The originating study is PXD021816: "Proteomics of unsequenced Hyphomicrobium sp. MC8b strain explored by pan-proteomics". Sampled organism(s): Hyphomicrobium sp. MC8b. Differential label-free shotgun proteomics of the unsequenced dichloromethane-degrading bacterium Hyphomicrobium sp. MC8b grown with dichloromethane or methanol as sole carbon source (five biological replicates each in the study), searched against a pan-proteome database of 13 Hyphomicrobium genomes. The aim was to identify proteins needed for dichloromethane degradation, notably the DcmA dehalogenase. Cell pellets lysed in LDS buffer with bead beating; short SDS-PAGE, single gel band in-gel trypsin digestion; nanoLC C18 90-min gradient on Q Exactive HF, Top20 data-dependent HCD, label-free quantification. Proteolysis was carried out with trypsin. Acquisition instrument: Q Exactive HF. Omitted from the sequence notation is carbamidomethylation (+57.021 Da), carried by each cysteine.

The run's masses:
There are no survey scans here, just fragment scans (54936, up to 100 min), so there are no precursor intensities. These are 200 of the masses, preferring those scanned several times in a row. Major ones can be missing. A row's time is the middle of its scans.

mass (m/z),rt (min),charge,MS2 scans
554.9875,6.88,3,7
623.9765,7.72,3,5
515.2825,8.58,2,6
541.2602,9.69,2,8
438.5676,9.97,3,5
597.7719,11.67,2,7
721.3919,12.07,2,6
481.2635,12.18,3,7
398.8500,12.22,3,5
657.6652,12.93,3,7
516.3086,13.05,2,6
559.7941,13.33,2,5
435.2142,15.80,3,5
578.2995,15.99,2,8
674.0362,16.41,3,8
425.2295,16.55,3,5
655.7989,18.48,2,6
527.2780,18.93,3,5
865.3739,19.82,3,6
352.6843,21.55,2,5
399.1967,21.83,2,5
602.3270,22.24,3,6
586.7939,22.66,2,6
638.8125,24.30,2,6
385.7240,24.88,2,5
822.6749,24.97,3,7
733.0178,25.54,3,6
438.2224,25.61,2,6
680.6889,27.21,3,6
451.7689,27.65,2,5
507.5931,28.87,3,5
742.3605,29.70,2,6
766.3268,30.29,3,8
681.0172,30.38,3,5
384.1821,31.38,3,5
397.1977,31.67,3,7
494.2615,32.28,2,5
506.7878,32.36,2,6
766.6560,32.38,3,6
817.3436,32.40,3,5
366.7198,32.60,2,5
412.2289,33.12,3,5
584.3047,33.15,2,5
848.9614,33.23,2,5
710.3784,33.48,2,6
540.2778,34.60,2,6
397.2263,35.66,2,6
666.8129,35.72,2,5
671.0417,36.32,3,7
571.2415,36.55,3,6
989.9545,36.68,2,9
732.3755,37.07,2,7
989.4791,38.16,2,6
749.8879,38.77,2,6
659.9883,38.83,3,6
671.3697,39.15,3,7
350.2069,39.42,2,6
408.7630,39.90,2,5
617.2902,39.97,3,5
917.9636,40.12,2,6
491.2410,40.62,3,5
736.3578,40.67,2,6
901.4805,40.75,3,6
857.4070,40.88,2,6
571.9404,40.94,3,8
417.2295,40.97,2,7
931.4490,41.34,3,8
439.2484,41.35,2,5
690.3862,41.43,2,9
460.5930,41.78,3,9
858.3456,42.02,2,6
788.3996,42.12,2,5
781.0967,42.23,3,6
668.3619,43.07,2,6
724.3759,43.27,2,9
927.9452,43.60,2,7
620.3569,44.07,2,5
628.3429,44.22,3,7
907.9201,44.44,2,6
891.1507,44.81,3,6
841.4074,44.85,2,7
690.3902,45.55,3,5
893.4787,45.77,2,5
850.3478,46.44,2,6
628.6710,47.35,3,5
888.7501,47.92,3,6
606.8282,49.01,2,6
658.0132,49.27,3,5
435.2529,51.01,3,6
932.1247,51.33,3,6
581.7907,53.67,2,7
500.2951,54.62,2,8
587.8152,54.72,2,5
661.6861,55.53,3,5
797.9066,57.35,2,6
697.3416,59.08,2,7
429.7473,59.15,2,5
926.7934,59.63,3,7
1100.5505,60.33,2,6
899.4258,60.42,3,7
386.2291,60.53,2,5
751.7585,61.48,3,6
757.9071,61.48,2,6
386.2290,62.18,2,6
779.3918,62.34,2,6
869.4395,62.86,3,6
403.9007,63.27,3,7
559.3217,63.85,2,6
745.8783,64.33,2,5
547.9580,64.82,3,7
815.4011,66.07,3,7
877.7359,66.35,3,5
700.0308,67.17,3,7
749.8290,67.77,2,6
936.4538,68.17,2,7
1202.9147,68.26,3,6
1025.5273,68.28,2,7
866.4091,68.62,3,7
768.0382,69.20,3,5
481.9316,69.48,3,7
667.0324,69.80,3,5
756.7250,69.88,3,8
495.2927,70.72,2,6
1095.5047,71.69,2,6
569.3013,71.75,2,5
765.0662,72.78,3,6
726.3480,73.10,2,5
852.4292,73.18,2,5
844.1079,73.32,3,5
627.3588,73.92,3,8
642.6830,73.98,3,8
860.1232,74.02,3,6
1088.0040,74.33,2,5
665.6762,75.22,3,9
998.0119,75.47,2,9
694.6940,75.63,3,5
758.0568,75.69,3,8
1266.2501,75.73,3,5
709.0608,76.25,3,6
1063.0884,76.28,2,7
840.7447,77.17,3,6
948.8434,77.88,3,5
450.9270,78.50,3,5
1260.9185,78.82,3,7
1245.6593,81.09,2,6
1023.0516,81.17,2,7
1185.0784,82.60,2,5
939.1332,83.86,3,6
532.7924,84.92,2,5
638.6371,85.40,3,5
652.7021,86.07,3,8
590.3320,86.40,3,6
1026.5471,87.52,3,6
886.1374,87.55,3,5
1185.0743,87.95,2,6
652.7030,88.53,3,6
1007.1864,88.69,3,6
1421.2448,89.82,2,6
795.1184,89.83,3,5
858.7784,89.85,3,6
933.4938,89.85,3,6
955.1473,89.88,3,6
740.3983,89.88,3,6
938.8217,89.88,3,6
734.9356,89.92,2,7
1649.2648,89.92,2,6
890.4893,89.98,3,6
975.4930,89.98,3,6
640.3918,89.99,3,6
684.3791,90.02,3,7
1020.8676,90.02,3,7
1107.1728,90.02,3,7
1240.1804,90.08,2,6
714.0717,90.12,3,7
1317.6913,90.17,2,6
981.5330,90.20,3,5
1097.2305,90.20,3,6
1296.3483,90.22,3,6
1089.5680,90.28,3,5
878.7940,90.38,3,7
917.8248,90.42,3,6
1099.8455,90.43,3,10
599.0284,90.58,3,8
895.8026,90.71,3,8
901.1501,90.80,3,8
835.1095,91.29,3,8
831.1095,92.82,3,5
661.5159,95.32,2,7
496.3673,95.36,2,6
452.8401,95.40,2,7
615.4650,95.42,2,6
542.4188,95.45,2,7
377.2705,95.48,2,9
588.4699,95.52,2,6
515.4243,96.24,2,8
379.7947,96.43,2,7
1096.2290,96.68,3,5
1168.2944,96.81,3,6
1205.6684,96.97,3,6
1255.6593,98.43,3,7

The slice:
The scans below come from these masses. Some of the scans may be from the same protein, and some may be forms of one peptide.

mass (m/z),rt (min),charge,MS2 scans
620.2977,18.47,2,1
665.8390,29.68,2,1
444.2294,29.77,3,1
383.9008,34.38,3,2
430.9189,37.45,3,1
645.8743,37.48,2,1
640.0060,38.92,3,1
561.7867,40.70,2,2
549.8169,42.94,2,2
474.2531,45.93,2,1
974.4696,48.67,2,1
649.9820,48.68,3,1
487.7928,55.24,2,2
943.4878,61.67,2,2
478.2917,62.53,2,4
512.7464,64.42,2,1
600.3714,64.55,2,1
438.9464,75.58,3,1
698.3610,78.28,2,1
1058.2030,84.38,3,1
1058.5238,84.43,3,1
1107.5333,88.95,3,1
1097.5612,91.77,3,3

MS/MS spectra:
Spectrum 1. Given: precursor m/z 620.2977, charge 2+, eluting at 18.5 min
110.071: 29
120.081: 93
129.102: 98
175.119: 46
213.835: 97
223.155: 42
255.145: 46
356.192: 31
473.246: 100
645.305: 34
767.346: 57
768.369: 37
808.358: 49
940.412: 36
Assigned peaks:
ion	m/z
immonium F	120.08
y1	175.12
y2-NH3	255.15
y4	473.25
b7	767.35
y7	808.36
Interpretation: AGFRYGDNSPR
Match probability: 90%
Alternative assignments: -
From: Large ribosomal subunit protein bL17 (rplQ, A0A1I7NCM3, Hyphomicrobium facile)

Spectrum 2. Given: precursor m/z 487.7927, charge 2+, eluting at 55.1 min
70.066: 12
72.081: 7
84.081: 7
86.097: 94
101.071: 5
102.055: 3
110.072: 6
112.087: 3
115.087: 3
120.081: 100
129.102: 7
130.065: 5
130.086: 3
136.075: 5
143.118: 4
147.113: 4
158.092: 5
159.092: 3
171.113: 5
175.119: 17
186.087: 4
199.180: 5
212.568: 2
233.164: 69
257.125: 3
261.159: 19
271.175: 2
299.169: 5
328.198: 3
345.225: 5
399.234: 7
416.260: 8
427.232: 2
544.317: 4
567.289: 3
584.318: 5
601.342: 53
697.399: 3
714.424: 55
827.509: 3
Assigned peaks:
ion	m/z
immonium L/I	86.10
immonium Q	101.07
immonium R-NH3	112.09
immonium F	120.08
int(IG-CO)	143.12
y1-NH3	158.09
int(IG)	171.11
y1	175.12
int(GQ)	186.09
a2	233.16
int(GQA)	257.13
b2	261.16
y2-NH3	271.18
int(IGQ)	299.17
y3-NH3	328.20
y3	345.23
y4-NH3	399.23
y4	416.26
y5	544.32
y6-NH3	584.32
y6	601.34
y7-NH3	697.40
y7	714.42
y8	827.51
Interpretation: FLIGQAGLR
Match probability: 99%
Alternative assignments: -
From: histidine kinase (SAMN04488557_4016, A0A1I7NWK1, Hyphomicrobium facile)

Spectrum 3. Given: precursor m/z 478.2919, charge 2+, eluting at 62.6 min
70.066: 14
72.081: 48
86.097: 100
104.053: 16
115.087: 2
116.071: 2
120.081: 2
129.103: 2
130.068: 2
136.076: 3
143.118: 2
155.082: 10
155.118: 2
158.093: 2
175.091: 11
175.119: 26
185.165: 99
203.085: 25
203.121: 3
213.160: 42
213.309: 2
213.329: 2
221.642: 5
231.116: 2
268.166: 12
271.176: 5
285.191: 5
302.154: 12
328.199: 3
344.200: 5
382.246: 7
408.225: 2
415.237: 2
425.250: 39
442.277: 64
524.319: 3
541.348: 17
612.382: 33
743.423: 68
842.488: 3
Assigned peaks:
ion	m/z
immonium P	70.07
immonium V	72.08
immonium L/I	86.10
immonium M	104.05
int(PG)	155.08
y1-NH3	158.09
int(MA-CO)	175.09
y1	175.12
a2	185.17
int(MA)	203.09
int(VM-CO)	203.12
b2	213.16
y4 2+	221.64
int(VM)	231.12
int(AVP)	268.17
y5 2+	271.18
int(VMA)	302.15
y3-NH3	328.20
b3	344.20
b4	415.24
y4-NH3	425.25
y4	442.28
y5-NH3	524.32
y5	541.35
y6	612.38
y7	743.42
y8	842.49
Interpretation: LVMAVPGLR
Match probability: 99%
Alternative assignments: -
From: a variant or close relative of DUF4332 domain-containing protein (HYPDE_35488, N0B5F1, Hyphomicrobium denitrificans)

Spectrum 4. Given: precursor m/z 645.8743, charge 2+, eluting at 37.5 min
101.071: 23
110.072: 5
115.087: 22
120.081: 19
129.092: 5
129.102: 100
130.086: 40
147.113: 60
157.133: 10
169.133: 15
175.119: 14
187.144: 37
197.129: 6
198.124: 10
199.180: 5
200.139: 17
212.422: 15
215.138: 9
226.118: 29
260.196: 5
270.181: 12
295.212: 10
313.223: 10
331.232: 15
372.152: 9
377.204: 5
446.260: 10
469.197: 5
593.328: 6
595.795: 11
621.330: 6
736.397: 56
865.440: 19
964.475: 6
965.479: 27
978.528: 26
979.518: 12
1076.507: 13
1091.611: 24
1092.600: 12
Assigned peaks:
ion	m/z
y1	175.12
b2	200.14
b3-H2O	295.21
b3	313.22
y5-H2O	621.33
y6	736.40
y7	865.44
y8	978.53
y9	1091.61
Interpretation: AKLLEPYVTTR
Match probability: 99%
Alternative assignments: -
From: histidine kinase (SAMN04488557_4016, A0A1I7NWK1, Hyphomicrobium facile)
Probably mixed in: VPQNEQFDAIK (2+, m/z 644.83): y1 147.11, b2 197.13, y2 260.20, y3 331.23, y4 446.26, y5 593.33, y8 964.48

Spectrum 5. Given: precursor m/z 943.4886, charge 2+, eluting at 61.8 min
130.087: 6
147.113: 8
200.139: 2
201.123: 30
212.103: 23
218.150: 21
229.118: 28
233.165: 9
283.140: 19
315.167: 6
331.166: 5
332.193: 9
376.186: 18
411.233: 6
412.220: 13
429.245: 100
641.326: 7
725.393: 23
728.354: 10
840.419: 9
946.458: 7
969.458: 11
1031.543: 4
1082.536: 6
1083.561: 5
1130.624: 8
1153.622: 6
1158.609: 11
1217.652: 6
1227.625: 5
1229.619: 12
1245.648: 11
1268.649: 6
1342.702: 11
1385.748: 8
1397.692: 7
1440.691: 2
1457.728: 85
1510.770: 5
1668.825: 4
Assigned peaks:
ion	m/z
y1-NH3	130.09
y1	147.11
y2-H2O	200.14
a2	201.12
int(PN)	212.10
y2	218.15
b2	229.12
int(PNA)	283.14
y3-NH3	315.17
y3	332.19
b3	376.19
y4-H2O	411.23
y4-NH3	412.22
y4	429.25
y7	728.35
b8	946.46
a10	1130.62
y11	1153.62
b10	1158.61
y12	1268.65
y13	1397.69
b13-NH3	1440.69
b13	1457.73
y14	1510.77
b15	1668.83
Interpretation: DIFIEN(deam)GRIVDPSPNAK
Match probability: 98%
Alternative assignments: -

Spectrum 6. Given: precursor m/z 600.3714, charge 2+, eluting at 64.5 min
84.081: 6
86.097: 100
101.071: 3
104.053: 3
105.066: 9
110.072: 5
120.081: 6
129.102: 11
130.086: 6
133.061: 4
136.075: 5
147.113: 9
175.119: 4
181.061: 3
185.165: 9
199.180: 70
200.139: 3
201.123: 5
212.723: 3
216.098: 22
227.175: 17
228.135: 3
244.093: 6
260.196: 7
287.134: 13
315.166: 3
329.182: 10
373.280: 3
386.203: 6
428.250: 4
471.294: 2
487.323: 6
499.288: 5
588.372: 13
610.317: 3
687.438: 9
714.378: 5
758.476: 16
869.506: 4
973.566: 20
Assigned peaks:
ion	m/z
immonium K-NH3	84.08
immonium L/I	86.10
immonium Q	101.07
y1-H2O	129.10
y1-NH3	130.09
y1	147.11
a2	199.18
int(NL-CO)	200.14
int(IS)	201.12
int(SQ)	216.10
b2	227.18
int(NL)	228.14
y2	260.20
int(SQA)	287.13
int(VTN)	315.17
int(ISQ)	329.18
y3	373.28
int(SQAV)	386.20
int(VTNL)	428.25
y4	487.32
y5	588.37
y6	687.44
y7	758.48
y8-NH3	869.51
y9	973.57
Interpretation: LISQAVTNLIK
Match probability: 99%
Alternative assignments: -
From: histidine kinase (SAMN04488557_4016, A0A1I7NWK1, Hyphomicrobium facile)

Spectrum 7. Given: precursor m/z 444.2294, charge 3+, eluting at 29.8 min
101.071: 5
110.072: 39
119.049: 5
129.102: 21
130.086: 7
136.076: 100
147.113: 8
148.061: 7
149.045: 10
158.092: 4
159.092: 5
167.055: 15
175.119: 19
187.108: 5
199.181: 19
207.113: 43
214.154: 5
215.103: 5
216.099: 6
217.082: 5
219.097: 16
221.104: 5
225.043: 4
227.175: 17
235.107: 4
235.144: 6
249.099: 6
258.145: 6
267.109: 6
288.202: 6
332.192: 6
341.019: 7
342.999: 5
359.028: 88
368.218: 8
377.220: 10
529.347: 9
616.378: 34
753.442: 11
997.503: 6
Assigned peaks:
ion	m/z
immonium Q	101.07
immonium H	110.07
immonium Y	136.08
y1-NH3	158.09
y1	175.12
int(VD-CO)	187.11
int(II-CO)	199.18
a2	207.11
int(VD)	215.10
int(SQ)	216.10
int(II)	227.18
b2	235.11
int(EH-H2O)	249.10
int(EH)	267.11
y2	288.20
y6-H2O 2+	368.22
y6 2+	377.22
y4	529.35
y5	616.38
y6	753.44
y8	997.50
Interpretation: AYVDEHSQIIR
Match probability: 99%
Alternative assignments: -
From: histidine kinase (SAMN04488557_4016, A0A1I7NWK1, Hyphomicrobium facile)

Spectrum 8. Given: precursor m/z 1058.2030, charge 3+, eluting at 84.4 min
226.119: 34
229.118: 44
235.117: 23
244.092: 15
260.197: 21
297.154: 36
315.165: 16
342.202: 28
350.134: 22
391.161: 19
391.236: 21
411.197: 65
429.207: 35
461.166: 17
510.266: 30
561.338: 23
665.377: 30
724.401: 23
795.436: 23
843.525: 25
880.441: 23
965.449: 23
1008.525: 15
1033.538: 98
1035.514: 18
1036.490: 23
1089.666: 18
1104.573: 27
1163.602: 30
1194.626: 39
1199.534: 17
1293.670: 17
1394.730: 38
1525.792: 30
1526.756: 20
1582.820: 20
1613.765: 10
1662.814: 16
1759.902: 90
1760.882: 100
Assigned peaks:
ion	m/z
int(PH)	235.12
int(QD)	244.09
y2	260.20
int(VNT-H2O)	297.15
int(VNT)	315.17
int(DYA)	350.13
int(FQD)	391.16
y3	391.24
b4-H2O	411.20
b4	429.21
b5-H2O	510.27
y5	561.34
y6	724.40
y7	795.44
y16 2+	880.44
y11	1194.63
y12	1293.67
y13	1394.73
y14	1525.79
y15	1662.81
y16	1759.90
Interpretation: NVNTVFQDYALFPHMTVGENVAYGLMIK isolated at M+1
Match probability: 90%
Alternative assignments: -
From: Putative spermidine/putrescine transport system ATP-binding protein (SAMN04488557_2571, A0A1I7NLC8, Hyphomicrobium facile)

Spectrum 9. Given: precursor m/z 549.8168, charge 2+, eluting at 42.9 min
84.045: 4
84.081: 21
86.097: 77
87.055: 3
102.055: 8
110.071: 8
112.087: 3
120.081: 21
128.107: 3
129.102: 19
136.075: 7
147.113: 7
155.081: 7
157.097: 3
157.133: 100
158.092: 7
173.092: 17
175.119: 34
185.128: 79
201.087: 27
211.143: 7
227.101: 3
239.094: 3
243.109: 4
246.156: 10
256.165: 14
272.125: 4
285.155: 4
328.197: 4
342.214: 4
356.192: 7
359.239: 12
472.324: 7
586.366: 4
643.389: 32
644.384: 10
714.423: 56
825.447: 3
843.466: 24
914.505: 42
Assigned peaks:
ion	m/z
immonium E-H2O	84.05
immonium L/I	86.10
immonium N	87.06
immonium E	102.06
immonium R-NH3	112.09
a2	157.13
y1-NH3	158.09
int(AE-CO)	173.09
y1	175.12
b2	185.13
int(AE)	201.09
int(AGN)	243.11
y2	246.16
b3	256.17
int(AEA)	272.13
int(GNI)	285.16
y3-NH3	342.21
int(AGNI)	356.19
y3	359.24
y4	472.32
y5	586.37
y6	643.39
y7	714.42
y8	843.47
y9	914.51
Interpretation: ALAEAGNIIAR
Match probability: 99%
Alternative assignments: -

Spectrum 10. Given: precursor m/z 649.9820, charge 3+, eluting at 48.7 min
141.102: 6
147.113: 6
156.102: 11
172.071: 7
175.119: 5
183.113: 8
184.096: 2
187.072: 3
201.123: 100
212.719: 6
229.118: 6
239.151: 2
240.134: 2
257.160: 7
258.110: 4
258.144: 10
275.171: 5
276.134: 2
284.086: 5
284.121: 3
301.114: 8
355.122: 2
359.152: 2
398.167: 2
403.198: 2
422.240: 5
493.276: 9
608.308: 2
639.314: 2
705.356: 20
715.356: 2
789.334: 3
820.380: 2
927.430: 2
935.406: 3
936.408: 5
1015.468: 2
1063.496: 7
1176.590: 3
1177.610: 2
Assigned peaks:
ion	m/z
y1	147.11
int(NG)	172.07
int(GE)	187.07
a2	201.12
b2	229.12
y2-H2O	257.16
int(GEA)	258.11
y2-NH3	258.14
y2	275.17
int(FQ)	276.13
int(NGE)	301.11
y3	422.24
y4	493.28
y5	608.31
y11 2+	639.31
y6	705.36
y7	820.38
y8	935.41
y9	1063.50
y10	1176.59
Interpretation: DINGEAATLKDDPDAFQK
Match probability: 99%
Alternative assignments: -
From: histidine kinase (SAMN04488557_4016, A0A1I7NWK1, Hyphomicrobium facile)

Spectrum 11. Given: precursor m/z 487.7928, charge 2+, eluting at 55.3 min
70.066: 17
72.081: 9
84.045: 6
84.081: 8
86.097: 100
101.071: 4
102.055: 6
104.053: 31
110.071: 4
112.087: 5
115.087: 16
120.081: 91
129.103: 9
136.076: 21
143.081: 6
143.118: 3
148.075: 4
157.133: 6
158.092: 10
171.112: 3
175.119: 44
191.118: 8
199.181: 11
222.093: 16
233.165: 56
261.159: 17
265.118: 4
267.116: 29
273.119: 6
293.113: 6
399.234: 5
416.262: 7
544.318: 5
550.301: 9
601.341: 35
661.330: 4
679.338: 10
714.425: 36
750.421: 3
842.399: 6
Same precursor as scan 2 and at about the same time. The peaks in common include that scan's b2, y1, y4, y5, y6 and y7.
Assigned peaks:
ion	m/z
immonium Q-NH3	84.05
immonium L/I	86.10
immonium Q	101.07
immonium R-NH3	112.09
immonium F	120.08
int(IG-CO)	143.12
y1-NH3	158.09
int(IG)	171.11
y1	175.12
a2	233.17
b2	261.16
y4-NH3	399.23
y4	416.26
y5	544.32
y6	601.34
y7	714.43
Interpretation: FLIGQAGLR
Match probability: 99%
Alternative assignments: -
From: histidine kinase (SAMN04488557_4016, A0A1I7NWK1, Hyphomicrobium facile)

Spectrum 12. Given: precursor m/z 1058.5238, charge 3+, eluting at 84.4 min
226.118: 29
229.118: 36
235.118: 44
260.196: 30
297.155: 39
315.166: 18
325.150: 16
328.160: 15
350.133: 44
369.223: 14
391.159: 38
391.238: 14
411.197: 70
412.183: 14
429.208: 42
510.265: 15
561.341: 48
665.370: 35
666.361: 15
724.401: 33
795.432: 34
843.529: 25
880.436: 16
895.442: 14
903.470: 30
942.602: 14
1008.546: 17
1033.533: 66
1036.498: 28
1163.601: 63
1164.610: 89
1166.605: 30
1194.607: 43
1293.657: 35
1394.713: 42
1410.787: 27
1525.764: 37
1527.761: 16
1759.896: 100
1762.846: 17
Assigned peaks:
ion	m/z
int(PH)	235.12
y2	260.20
int(VNT-H2O)	297.16
int(VNT)	315.17
b3	328.16
int(DYA)	350.13
y3	391.24
b4-H2O	411.20
b4-NH3	412.18
b4	429.21
b5-H2O	510.27
y5	561.34
y6	724.40
y7	795.43
y16 2+	880.44
y9	1008.55
y11	1194.61
y12	1293.66
y13	1394.71
y14	1525.76
y16	1759.90
Interpretation: NVNTVFQ(deam)DYALFPHMTVGENVAYGLMIK isolated at M+1
Match probability: 45%
Alternative assignments: NVNTVFQDYALFPHMTVGENVAYGLMIK isolated at M+2 - 45%
From: Putative spermidine/putrescine transport system ATP-binding protein (SAMN04488557_2571, A0A1I7NLC8, Hyphomicrobium facile)

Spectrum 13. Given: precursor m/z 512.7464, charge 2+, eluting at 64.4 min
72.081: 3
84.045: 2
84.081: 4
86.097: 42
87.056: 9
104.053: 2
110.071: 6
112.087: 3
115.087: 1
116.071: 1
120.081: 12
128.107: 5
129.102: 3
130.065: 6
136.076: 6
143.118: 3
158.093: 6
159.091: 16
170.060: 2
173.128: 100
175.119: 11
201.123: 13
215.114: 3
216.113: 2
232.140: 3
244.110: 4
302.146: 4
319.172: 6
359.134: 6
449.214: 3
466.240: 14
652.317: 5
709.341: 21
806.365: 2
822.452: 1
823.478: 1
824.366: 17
Assigned peaks:
ion	m/z
immonium L/I	86.10
immonium R-NH3	112.09
immonium F	120.08
y1-NH3	158.09
immonium W	159.09
a2	173.13
y1	175.12
b2	201.12
y2-NH3	215.11
int(GW-CO)	216.11
y2	232.14
int(GW)	244.11
y3-NH3	302.15
y3	319.17
int(DGW)	359.13
y4-NH3	449.21
y4	466.24
y5	652.32
y6	709.34
y7	824.37
Interpretation: SLDGWFSGR
Match probability: 99%
Alternative assignments: -
From: histidine kinase (SAMN04488557_4016, A0A1I7NWK1, Hyphomicrobium facile)

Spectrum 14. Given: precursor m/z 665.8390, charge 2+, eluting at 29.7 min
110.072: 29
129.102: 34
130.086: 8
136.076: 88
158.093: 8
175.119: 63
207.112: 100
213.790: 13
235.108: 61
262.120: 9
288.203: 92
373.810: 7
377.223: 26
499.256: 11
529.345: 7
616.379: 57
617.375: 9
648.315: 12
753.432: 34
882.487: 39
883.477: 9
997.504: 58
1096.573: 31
The same neutral mass as scan 7, at another charge and at about the same time. Shared peaks include that scan's b2, y1, y2, y4, y5, y6, y6 2+ and y8.
Assigned peaks:
ion	m/z
immonium H	110.07
immonium Y	136.08
y1-NH3	158.09
y1	175.12
a2	207.11
b2	235.11
y2	288.20
y6 2+	377.22
y8 2+	499.26
y4	529.35
y5	616.38
y6	753.43
y7	882.49
y8	997.50
y9	1096.57
Interpretation: AYVDEHSQIIR
Match probability: 99%
Alternative assignments: -
From: histidine kinase (SAMN04488557_4016, A0A1I7NWK1, Hyphomicrobium facile)

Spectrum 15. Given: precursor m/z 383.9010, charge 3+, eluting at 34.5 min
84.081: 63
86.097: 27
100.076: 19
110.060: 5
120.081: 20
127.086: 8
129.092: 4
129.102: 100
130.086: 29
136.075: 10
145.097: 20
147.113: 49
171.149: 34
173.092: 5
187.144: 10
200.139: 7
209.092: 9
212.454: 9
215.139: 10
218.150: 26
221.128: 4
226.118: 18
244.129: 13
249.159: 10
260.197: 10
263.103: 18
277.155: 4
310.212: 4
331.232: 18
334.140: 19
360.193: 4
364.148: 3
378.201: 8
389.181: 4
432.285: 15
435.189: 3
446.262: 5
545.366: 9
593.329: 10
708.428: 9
Assigned peaks:
ion	m/z
immonium K-NH3	84.08
immonium L/I	86.10
y1-H2O	129.10
y1-NH3	130.09
immonium Y	136.08
y1	147.11
a2	171.15
y2-H2O	200.14
y2	218.15
y3	331.23
int(YIT-H2O)	360.19
int(YIT)	378.20
y4	432.29
y5	545.37
y6	708.43
Interpretation: VVDKYITLAK
Match probability: 99%
Alternative assignments: -
From: Large ribosomal subunit protein bL17 (rplQ, A0A1I7NCM3, Hyphomicrobium facile)

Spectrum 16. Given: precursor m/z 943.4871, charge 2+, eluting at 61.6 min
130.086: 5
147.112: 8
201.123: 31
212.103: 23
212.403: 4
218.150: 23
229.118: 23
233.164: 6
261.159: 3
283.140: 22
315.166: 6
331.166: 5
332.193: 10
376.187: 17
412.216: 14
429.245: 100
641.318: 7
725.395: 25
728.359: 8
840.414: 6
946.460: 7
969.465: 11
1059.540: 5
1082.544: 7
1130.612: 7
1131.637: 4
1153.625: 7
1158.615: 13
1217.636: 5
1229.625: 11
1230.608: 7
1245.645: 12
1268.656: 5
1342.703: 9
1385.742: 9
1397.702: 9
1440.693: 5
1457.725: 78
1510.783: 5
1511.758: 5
The same precursor as scan 5 and at about the same time. Shared peaks include scan 5's y2, y3, y4, y7, y11, y12, y13 and y14.
Assigned peaks:
ion	m/z
y1-NH3	130.09
y1	147.11
a2	201.12
int(PN)	212.10
y2	218.15
b2	229.12
int(IF-CO)	233.16
int(IF)	261.16
int(PNA)	283.14
y3-NH3	315.17
y3	332.19
b3	376.19
y4-NH3	412.22
y4	429.25
y7	728.36
b8	946.46
b9	1059.54
a10	1130.61
y11	1153.63
b10	1158.62
y12	1268.66
y13	1397.70
b13-NH3	1440.69
b13	1457.73
y14	1510.78
Interpretation: DIFIEN(deam)GRIVDPSPNAK
Match probability: 98%
Alternative assignments: -

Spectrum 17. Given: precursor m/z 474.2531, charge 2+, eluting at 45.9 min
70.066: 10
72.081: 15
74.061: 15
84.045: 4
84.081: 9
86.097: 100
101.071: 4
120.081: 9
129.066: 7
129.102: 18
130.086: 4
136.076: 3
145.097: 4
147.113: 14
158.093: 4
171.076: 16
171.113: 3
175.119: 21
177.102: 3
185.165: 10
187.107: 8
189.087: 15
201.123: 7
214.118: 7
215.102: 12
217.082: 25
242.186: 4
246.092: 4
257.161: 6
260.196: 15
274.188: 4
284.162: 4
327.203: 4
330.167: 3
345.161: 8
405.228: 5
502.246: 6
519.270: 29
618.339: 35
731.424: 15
Assigned peaks:
ion	m/z
immonium V	72.08
a1	74.06
immonium L/I	86.10
y1-NH3	158.09
y1	175.12
a2	189.09
int(VN)	214.12
b2	217.08
int(NM)	246.09
y2-NH3	257.16
y2	274.19
int(IVN)	327.20
b3	330.17
int(VNM)	345.16
y3	405.23
y4-NH3	502.25
y4	519.27
y5	618.34
y6	731.42
Interpretation: TDIVNMVR
Match probability: 99%
Alternative assignments: -
From: histidine kinase (SAMN04488557_4016, A0A1I7NWK1, Hyphomicrobium facile)

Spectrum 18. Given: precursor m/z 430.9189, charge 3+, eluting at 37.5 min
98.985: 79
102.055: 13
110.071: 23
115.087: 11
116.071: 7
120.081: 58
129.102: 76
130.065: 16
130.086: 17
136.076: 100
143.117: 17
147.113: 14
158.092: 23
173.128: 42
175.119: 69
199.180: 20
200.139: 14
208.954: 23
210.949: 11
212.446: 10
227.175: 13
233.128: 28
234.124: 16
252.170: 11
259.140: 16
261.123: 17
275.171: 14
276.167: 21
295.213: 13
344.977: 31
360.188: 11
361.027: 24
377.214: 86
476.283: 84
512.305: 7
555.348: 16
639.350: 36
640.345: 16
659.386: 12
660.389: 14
Assigned peaks:
ion	m/z
immonium E	102.06
immonium Y	136.08
y1-NH3	158.09
y1	175.12
int(LL-CO)	199.18
b2	200.14
int(LL)	227.18
int(PY-CO)	233.13
y2-NH3	259.14
int(PY)	261.12
y2	276.17
b3-H2O	295.21
y3-NH3	360.19
y3	377.21
y4	476.28
b5	555.35
y5	639.35
Interpretation: AKLLEPYVTTR
Match probability: 99%
Alternative assignments: -
From: histidine kinase (SAMN04488557_4016, A0A1I7NWK1, Hyphomicrobium facile)

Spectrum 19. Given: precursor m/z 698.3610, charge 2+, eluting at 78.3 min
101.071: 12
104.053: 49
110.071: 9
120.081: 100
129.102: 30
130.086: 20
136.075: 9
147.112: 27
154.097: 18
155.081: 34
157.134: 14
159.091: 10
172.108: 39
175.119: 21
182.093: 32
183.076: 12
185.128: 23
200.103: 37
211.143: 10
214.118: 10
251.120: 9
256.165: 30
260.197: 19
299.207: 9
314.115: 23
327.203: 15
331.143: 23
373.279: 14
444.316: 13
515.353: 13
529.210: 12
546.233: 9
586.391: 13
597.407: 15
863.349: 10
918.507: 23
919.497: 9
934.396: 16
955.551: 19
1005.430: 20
Assigned peaks:
ion	m/z
a1	101.07
immonium M	104.05
immonium F	120.08
y1-H2O	129.10
y1-NH3	130.09
y1	147.11
int(AL-CO)	157.13
a2	172.11
b2-H2O	182.09
b2-NH3	183.08
int(AL)	185.13
b2	200.10
int(AAA)	214.12
int(AAL)	256.17
y2	260.20
b3-NH3	314.12
int(AAAL)	327.20
b3	331.14
y3	373.28
y4	444.32
y5	515.35
y6	586.39
b8-H2O	863.35
y9	918.51
b9-H2O	934.40
b10-H2O	1005.43
Interpretation: QAMFSNMAAALIK
Match probability: 99%
Alternative assignments: -
From: Large ribosomal subunit protein bL17 (rplQ, A0A1I7NCM3, Hyphomicrobium facile)

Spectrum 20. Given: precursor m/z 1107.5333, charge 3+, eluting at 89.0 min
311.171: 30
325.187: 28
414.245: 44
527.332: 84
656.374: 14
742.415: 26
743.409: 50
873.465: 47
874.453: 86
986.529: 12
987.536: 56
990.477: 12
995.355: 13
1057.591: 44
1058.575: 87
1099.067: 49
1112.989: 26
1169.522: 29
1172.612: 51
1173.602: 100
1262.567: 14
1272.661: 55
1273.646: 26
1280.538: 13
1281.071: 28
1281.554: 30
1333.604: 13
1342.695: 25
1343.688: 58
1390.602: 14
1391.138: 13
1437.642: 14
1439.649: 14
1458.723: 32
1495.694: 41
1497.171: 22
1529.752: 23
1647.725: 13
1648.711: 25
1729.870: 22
Assigned peaks: no ion series assigned
Interpretation: no peptide assigned

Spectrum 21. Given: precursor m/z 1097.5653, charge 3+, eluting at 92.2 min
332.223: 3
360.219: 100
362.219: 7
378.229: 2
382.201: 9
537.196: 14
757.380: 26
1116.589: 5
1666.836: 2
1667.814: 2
Assigned peaks: no ion series assigned
Interpretation: no peptide assigned

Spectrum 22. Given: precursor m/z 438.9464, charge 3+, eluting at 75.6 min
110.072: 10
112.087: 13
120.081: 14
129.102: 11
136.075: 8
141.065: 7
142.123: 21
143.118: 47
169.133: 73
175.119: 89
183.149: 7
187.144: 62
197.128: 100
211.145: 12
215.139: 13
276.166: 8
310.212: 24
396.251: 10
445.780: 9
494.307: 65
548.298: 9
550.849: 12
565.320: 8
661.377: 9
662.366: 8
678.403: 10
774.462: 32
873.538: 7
Assigned peaks:
ion	m/z
immonium R-NH3	112.09
immonium F	120.08
y1	175.12
int(LP-CO)	183.15
a2	187.14
b2-H2O	197.13
int(LP)	211.15
b2	215.14
b3-H2O	310.21
y6 2+	396.25
y7 2+	445.78
y8 2+	494.31
y4-NH3	548.30
y9 2+	550.85
y4	565.32
y5-NH3	661.38
y5	678.40
y6-NH3	774.46
Interpretation: ITLPVILSFRR
Match probability: 99%
Alternative assignments: -
From: Octaprenyl diphosphate synthase (SAMN04488557_2846, A0A1I7NQ93, Hyphomicrobium facile)

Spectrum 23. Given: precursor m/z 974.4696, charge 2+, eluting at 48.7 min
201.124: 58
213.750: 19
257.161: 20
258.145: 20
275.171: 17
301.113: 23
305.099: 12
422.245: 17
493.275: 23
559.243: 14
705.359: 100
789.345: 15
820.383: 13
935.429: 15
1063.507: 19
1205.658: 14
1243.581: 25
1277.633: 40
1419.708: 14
Same neutral mass as scan 10, in a different charge state and at about the same time. The peaks in common include that scan's y2, y3, y4, y6, y7 and y9.
Assigned peaks:
ion	m/z
a2	201.12
y2-H2O	257.16
y2-NH3	258.15
y2	275.17
int(NGE)	301.11
y3	422.25
y4	493.28
y6	705.36
y7	820.38
y9	1063.51
b12	1243.58
y11	1277.63
y13	1419.71
Interpretation: DINGEAATLKDDPDAFQK
Match probability: 90%
Alternative assignments: -
From: histidine kinase (SAMN04488557_4016, A0A1I7NWK1, Hyphomicrobium facile)

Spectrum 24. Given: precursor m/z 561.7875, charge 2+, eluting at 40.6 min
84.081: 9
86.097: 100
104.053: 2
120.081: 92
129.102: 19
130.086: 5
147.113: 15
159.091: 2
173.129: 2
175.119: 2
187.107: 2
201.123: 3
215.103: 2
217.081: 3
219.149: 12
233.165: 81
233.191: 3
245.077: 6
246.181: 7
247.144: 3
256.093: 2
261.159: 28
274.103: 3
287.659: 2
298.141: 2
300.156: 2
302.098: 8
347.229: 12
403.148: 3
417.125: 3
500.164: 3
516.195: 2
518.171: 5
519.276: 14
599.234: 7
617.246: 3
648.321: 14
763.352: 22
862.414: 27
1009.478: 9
Assigned peaks:
ion	m/z
immonium K-NH3	84.08
immonium L/I	86.10
immonium F	120.08
y1-H2O	129.10
y1-NH3	130.09
y1	147.11
int(TV-CO)	173.13
int(VD-CO)	187.11
int(TV)	201.12
int(VD)	215.10
int(DT)	217.08
int(FV-CO)	219.15
a2	233.17
int(DE)	245.08
y2	246.18
int(FV)	247.14
int(GDT-H2O)	256.09
b2	261.16
int(GDT)	274.10
int(DEG)	302.10
y3	347.23
int(EGDT)	403.15
int(DEGD)	417.13
y5	519.28
y6	648.32
y7	763.35
y8	862.41
y9	1009.48
Interpretation: IFVDEGDTVK
Match probability: 99%
Alternative assignments: -

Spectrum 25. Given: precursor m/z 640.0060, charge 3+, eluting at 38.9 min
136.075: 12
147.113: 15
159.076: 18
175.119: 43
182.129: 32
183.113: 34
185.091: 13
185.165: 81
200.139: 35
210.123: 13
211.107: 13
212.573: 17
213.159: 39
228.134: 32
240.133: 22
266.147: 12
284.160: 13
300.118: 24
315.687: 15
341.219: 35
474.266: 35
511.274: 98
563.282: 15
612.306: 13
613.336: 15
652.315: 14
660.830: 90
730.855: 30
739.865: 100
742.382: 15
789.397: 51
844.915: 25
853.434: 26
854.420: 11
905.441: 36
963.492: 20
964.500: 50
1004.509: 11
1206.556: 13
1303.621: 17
Assigned peaks:
ion	m/z
immonium Y	136.08
int(GT)	159.08
y1	175.12
int(PS)	185.09
a2	185.17
int(VQ-CO)	200.14
b2	213.16
int(VQ)	228.13
int(PSD)	300.12
y5 2+	315.69
b3	341.22
y8 2+	511.27
y10 2+	612.31
y5-NH3	613.34
y11-NH3 2+	652.32
y11 2+	660.83
y13-H2O 2+	730.86
y13 2+	739.87
y6-NH3	742.38
y14 2+	789.40
y15-NH3 2+	844.92
y15 2+	853.43
y7-NH3	905.44
y8-NH3	1004.51
y11-NH3	1303.62
Interpretation: IVQVGTPSDVYER(me)PTSR
Match probability: 30%
Alternative assignments: IVQVGTPSDVYE(me)RPTSR - 10%
From: Putative spermidine/putrescine transport system ATP-binding protein (SAMN04488557_2571, A0A1I7NLC8, Hyphomicrobium facile), if the peptide is right

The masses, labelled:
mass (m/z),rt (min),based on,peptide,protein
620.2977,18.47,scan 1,AGFRYGDNSPR,rplQ
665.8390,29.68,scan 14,AYVDEHSQIIR,histidine kinase (A0A1I7NWK1)
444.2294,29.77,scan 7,AYVDEHSQIIR,histidine kinase (A0A1I7NWK1)
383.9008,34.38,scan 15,VVDKYITLAK,rplQ
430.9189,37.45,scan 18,AKLLEPYVTTR,histidine kinase (A0A1I7NWK1)
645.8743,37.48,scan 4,AKLLEPYVTTR,histidine kinase (A0A1I7NWK1)
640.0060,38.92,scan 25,IVQVGTPSDVYER(me)PTSR (only a guess),"Putative spermidine/putrescine transport system ATP-binding protein (A0A1I7NLC8), if the peptide is right"
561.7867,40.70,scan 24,IFVDEGDTVK,-
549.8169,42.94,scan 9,ALAEAGNIIAR,-
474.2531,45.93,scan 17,TDIVNMVR,histidine kinase (A0A1I7NWK1)
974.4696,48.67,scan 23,DINGEAATLKDDPDAFQK,histidine kinase (A0A1I7NWK1)
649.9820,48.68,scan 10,DINGEAATLKDDPDAFQK,histidine kinase (A0A1I7NWK1)
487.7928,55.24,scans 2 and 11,FLIGQAGLR,histidine kinase (A0A1I7NWK1)
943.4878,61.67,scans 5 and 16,DIFIEN(deam)GRIVDPSPNAK,-
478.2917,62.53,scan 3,LVMAVPGLR,a variant or close relative of DUF4332 domain-containing protein (N0B5F1)
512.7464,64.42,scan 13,SLDGWFSGR,histidine kinase (A0A1I7NWK1)
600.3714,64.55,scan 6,LISQAVTNLIK,histidine kinase (A0A1I7NWK1)
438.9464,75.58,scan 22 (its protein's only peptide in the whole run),ITLPVILSFRR,Octaprenyl diphosphate synthase (A0A1I7NQ93) (rests on one peptide)
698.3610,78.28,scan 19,QAMFSNMAAALIK,rplQ
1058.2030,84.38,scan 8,NVNTVFQDYALFPHMTVGENVAYGLMIK isolated at M+1,Putative spermidine/putrescine transport system ATP-binding protein (A0A1I7NLC8)
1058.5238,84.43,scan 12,NVNTVFQ(deam)DYALFPHMTVGENVAYGLMIK isolated at M+1 (uncertain),Putative spermidine/putrescine transport system ATP-binding protein (A0A1I7NLC8)
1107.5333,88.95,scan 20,no label,-
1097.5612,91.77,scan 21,no label,-

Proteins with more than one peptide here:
- Scans 1, 15 and 19: 3 peptides of Large ribosomal subunit protein bL17 (rplQ, A0A1I7NCM3, Hyphomicrobium facile). These scans cover residues 18-30, 47-56 and 100-110 of its 142 residues.
- Scans 2, 4, 6, 7, 10, 11, 13, 14, 17, 18 and 23: 7 peptides of histidine kinase (SAMN04488557_4016, A0A1I7NWK1, Hyphomicrobium facile). These scans cover residues 141-149, 163-208, 635-645 and 696-706 of its 774 residues.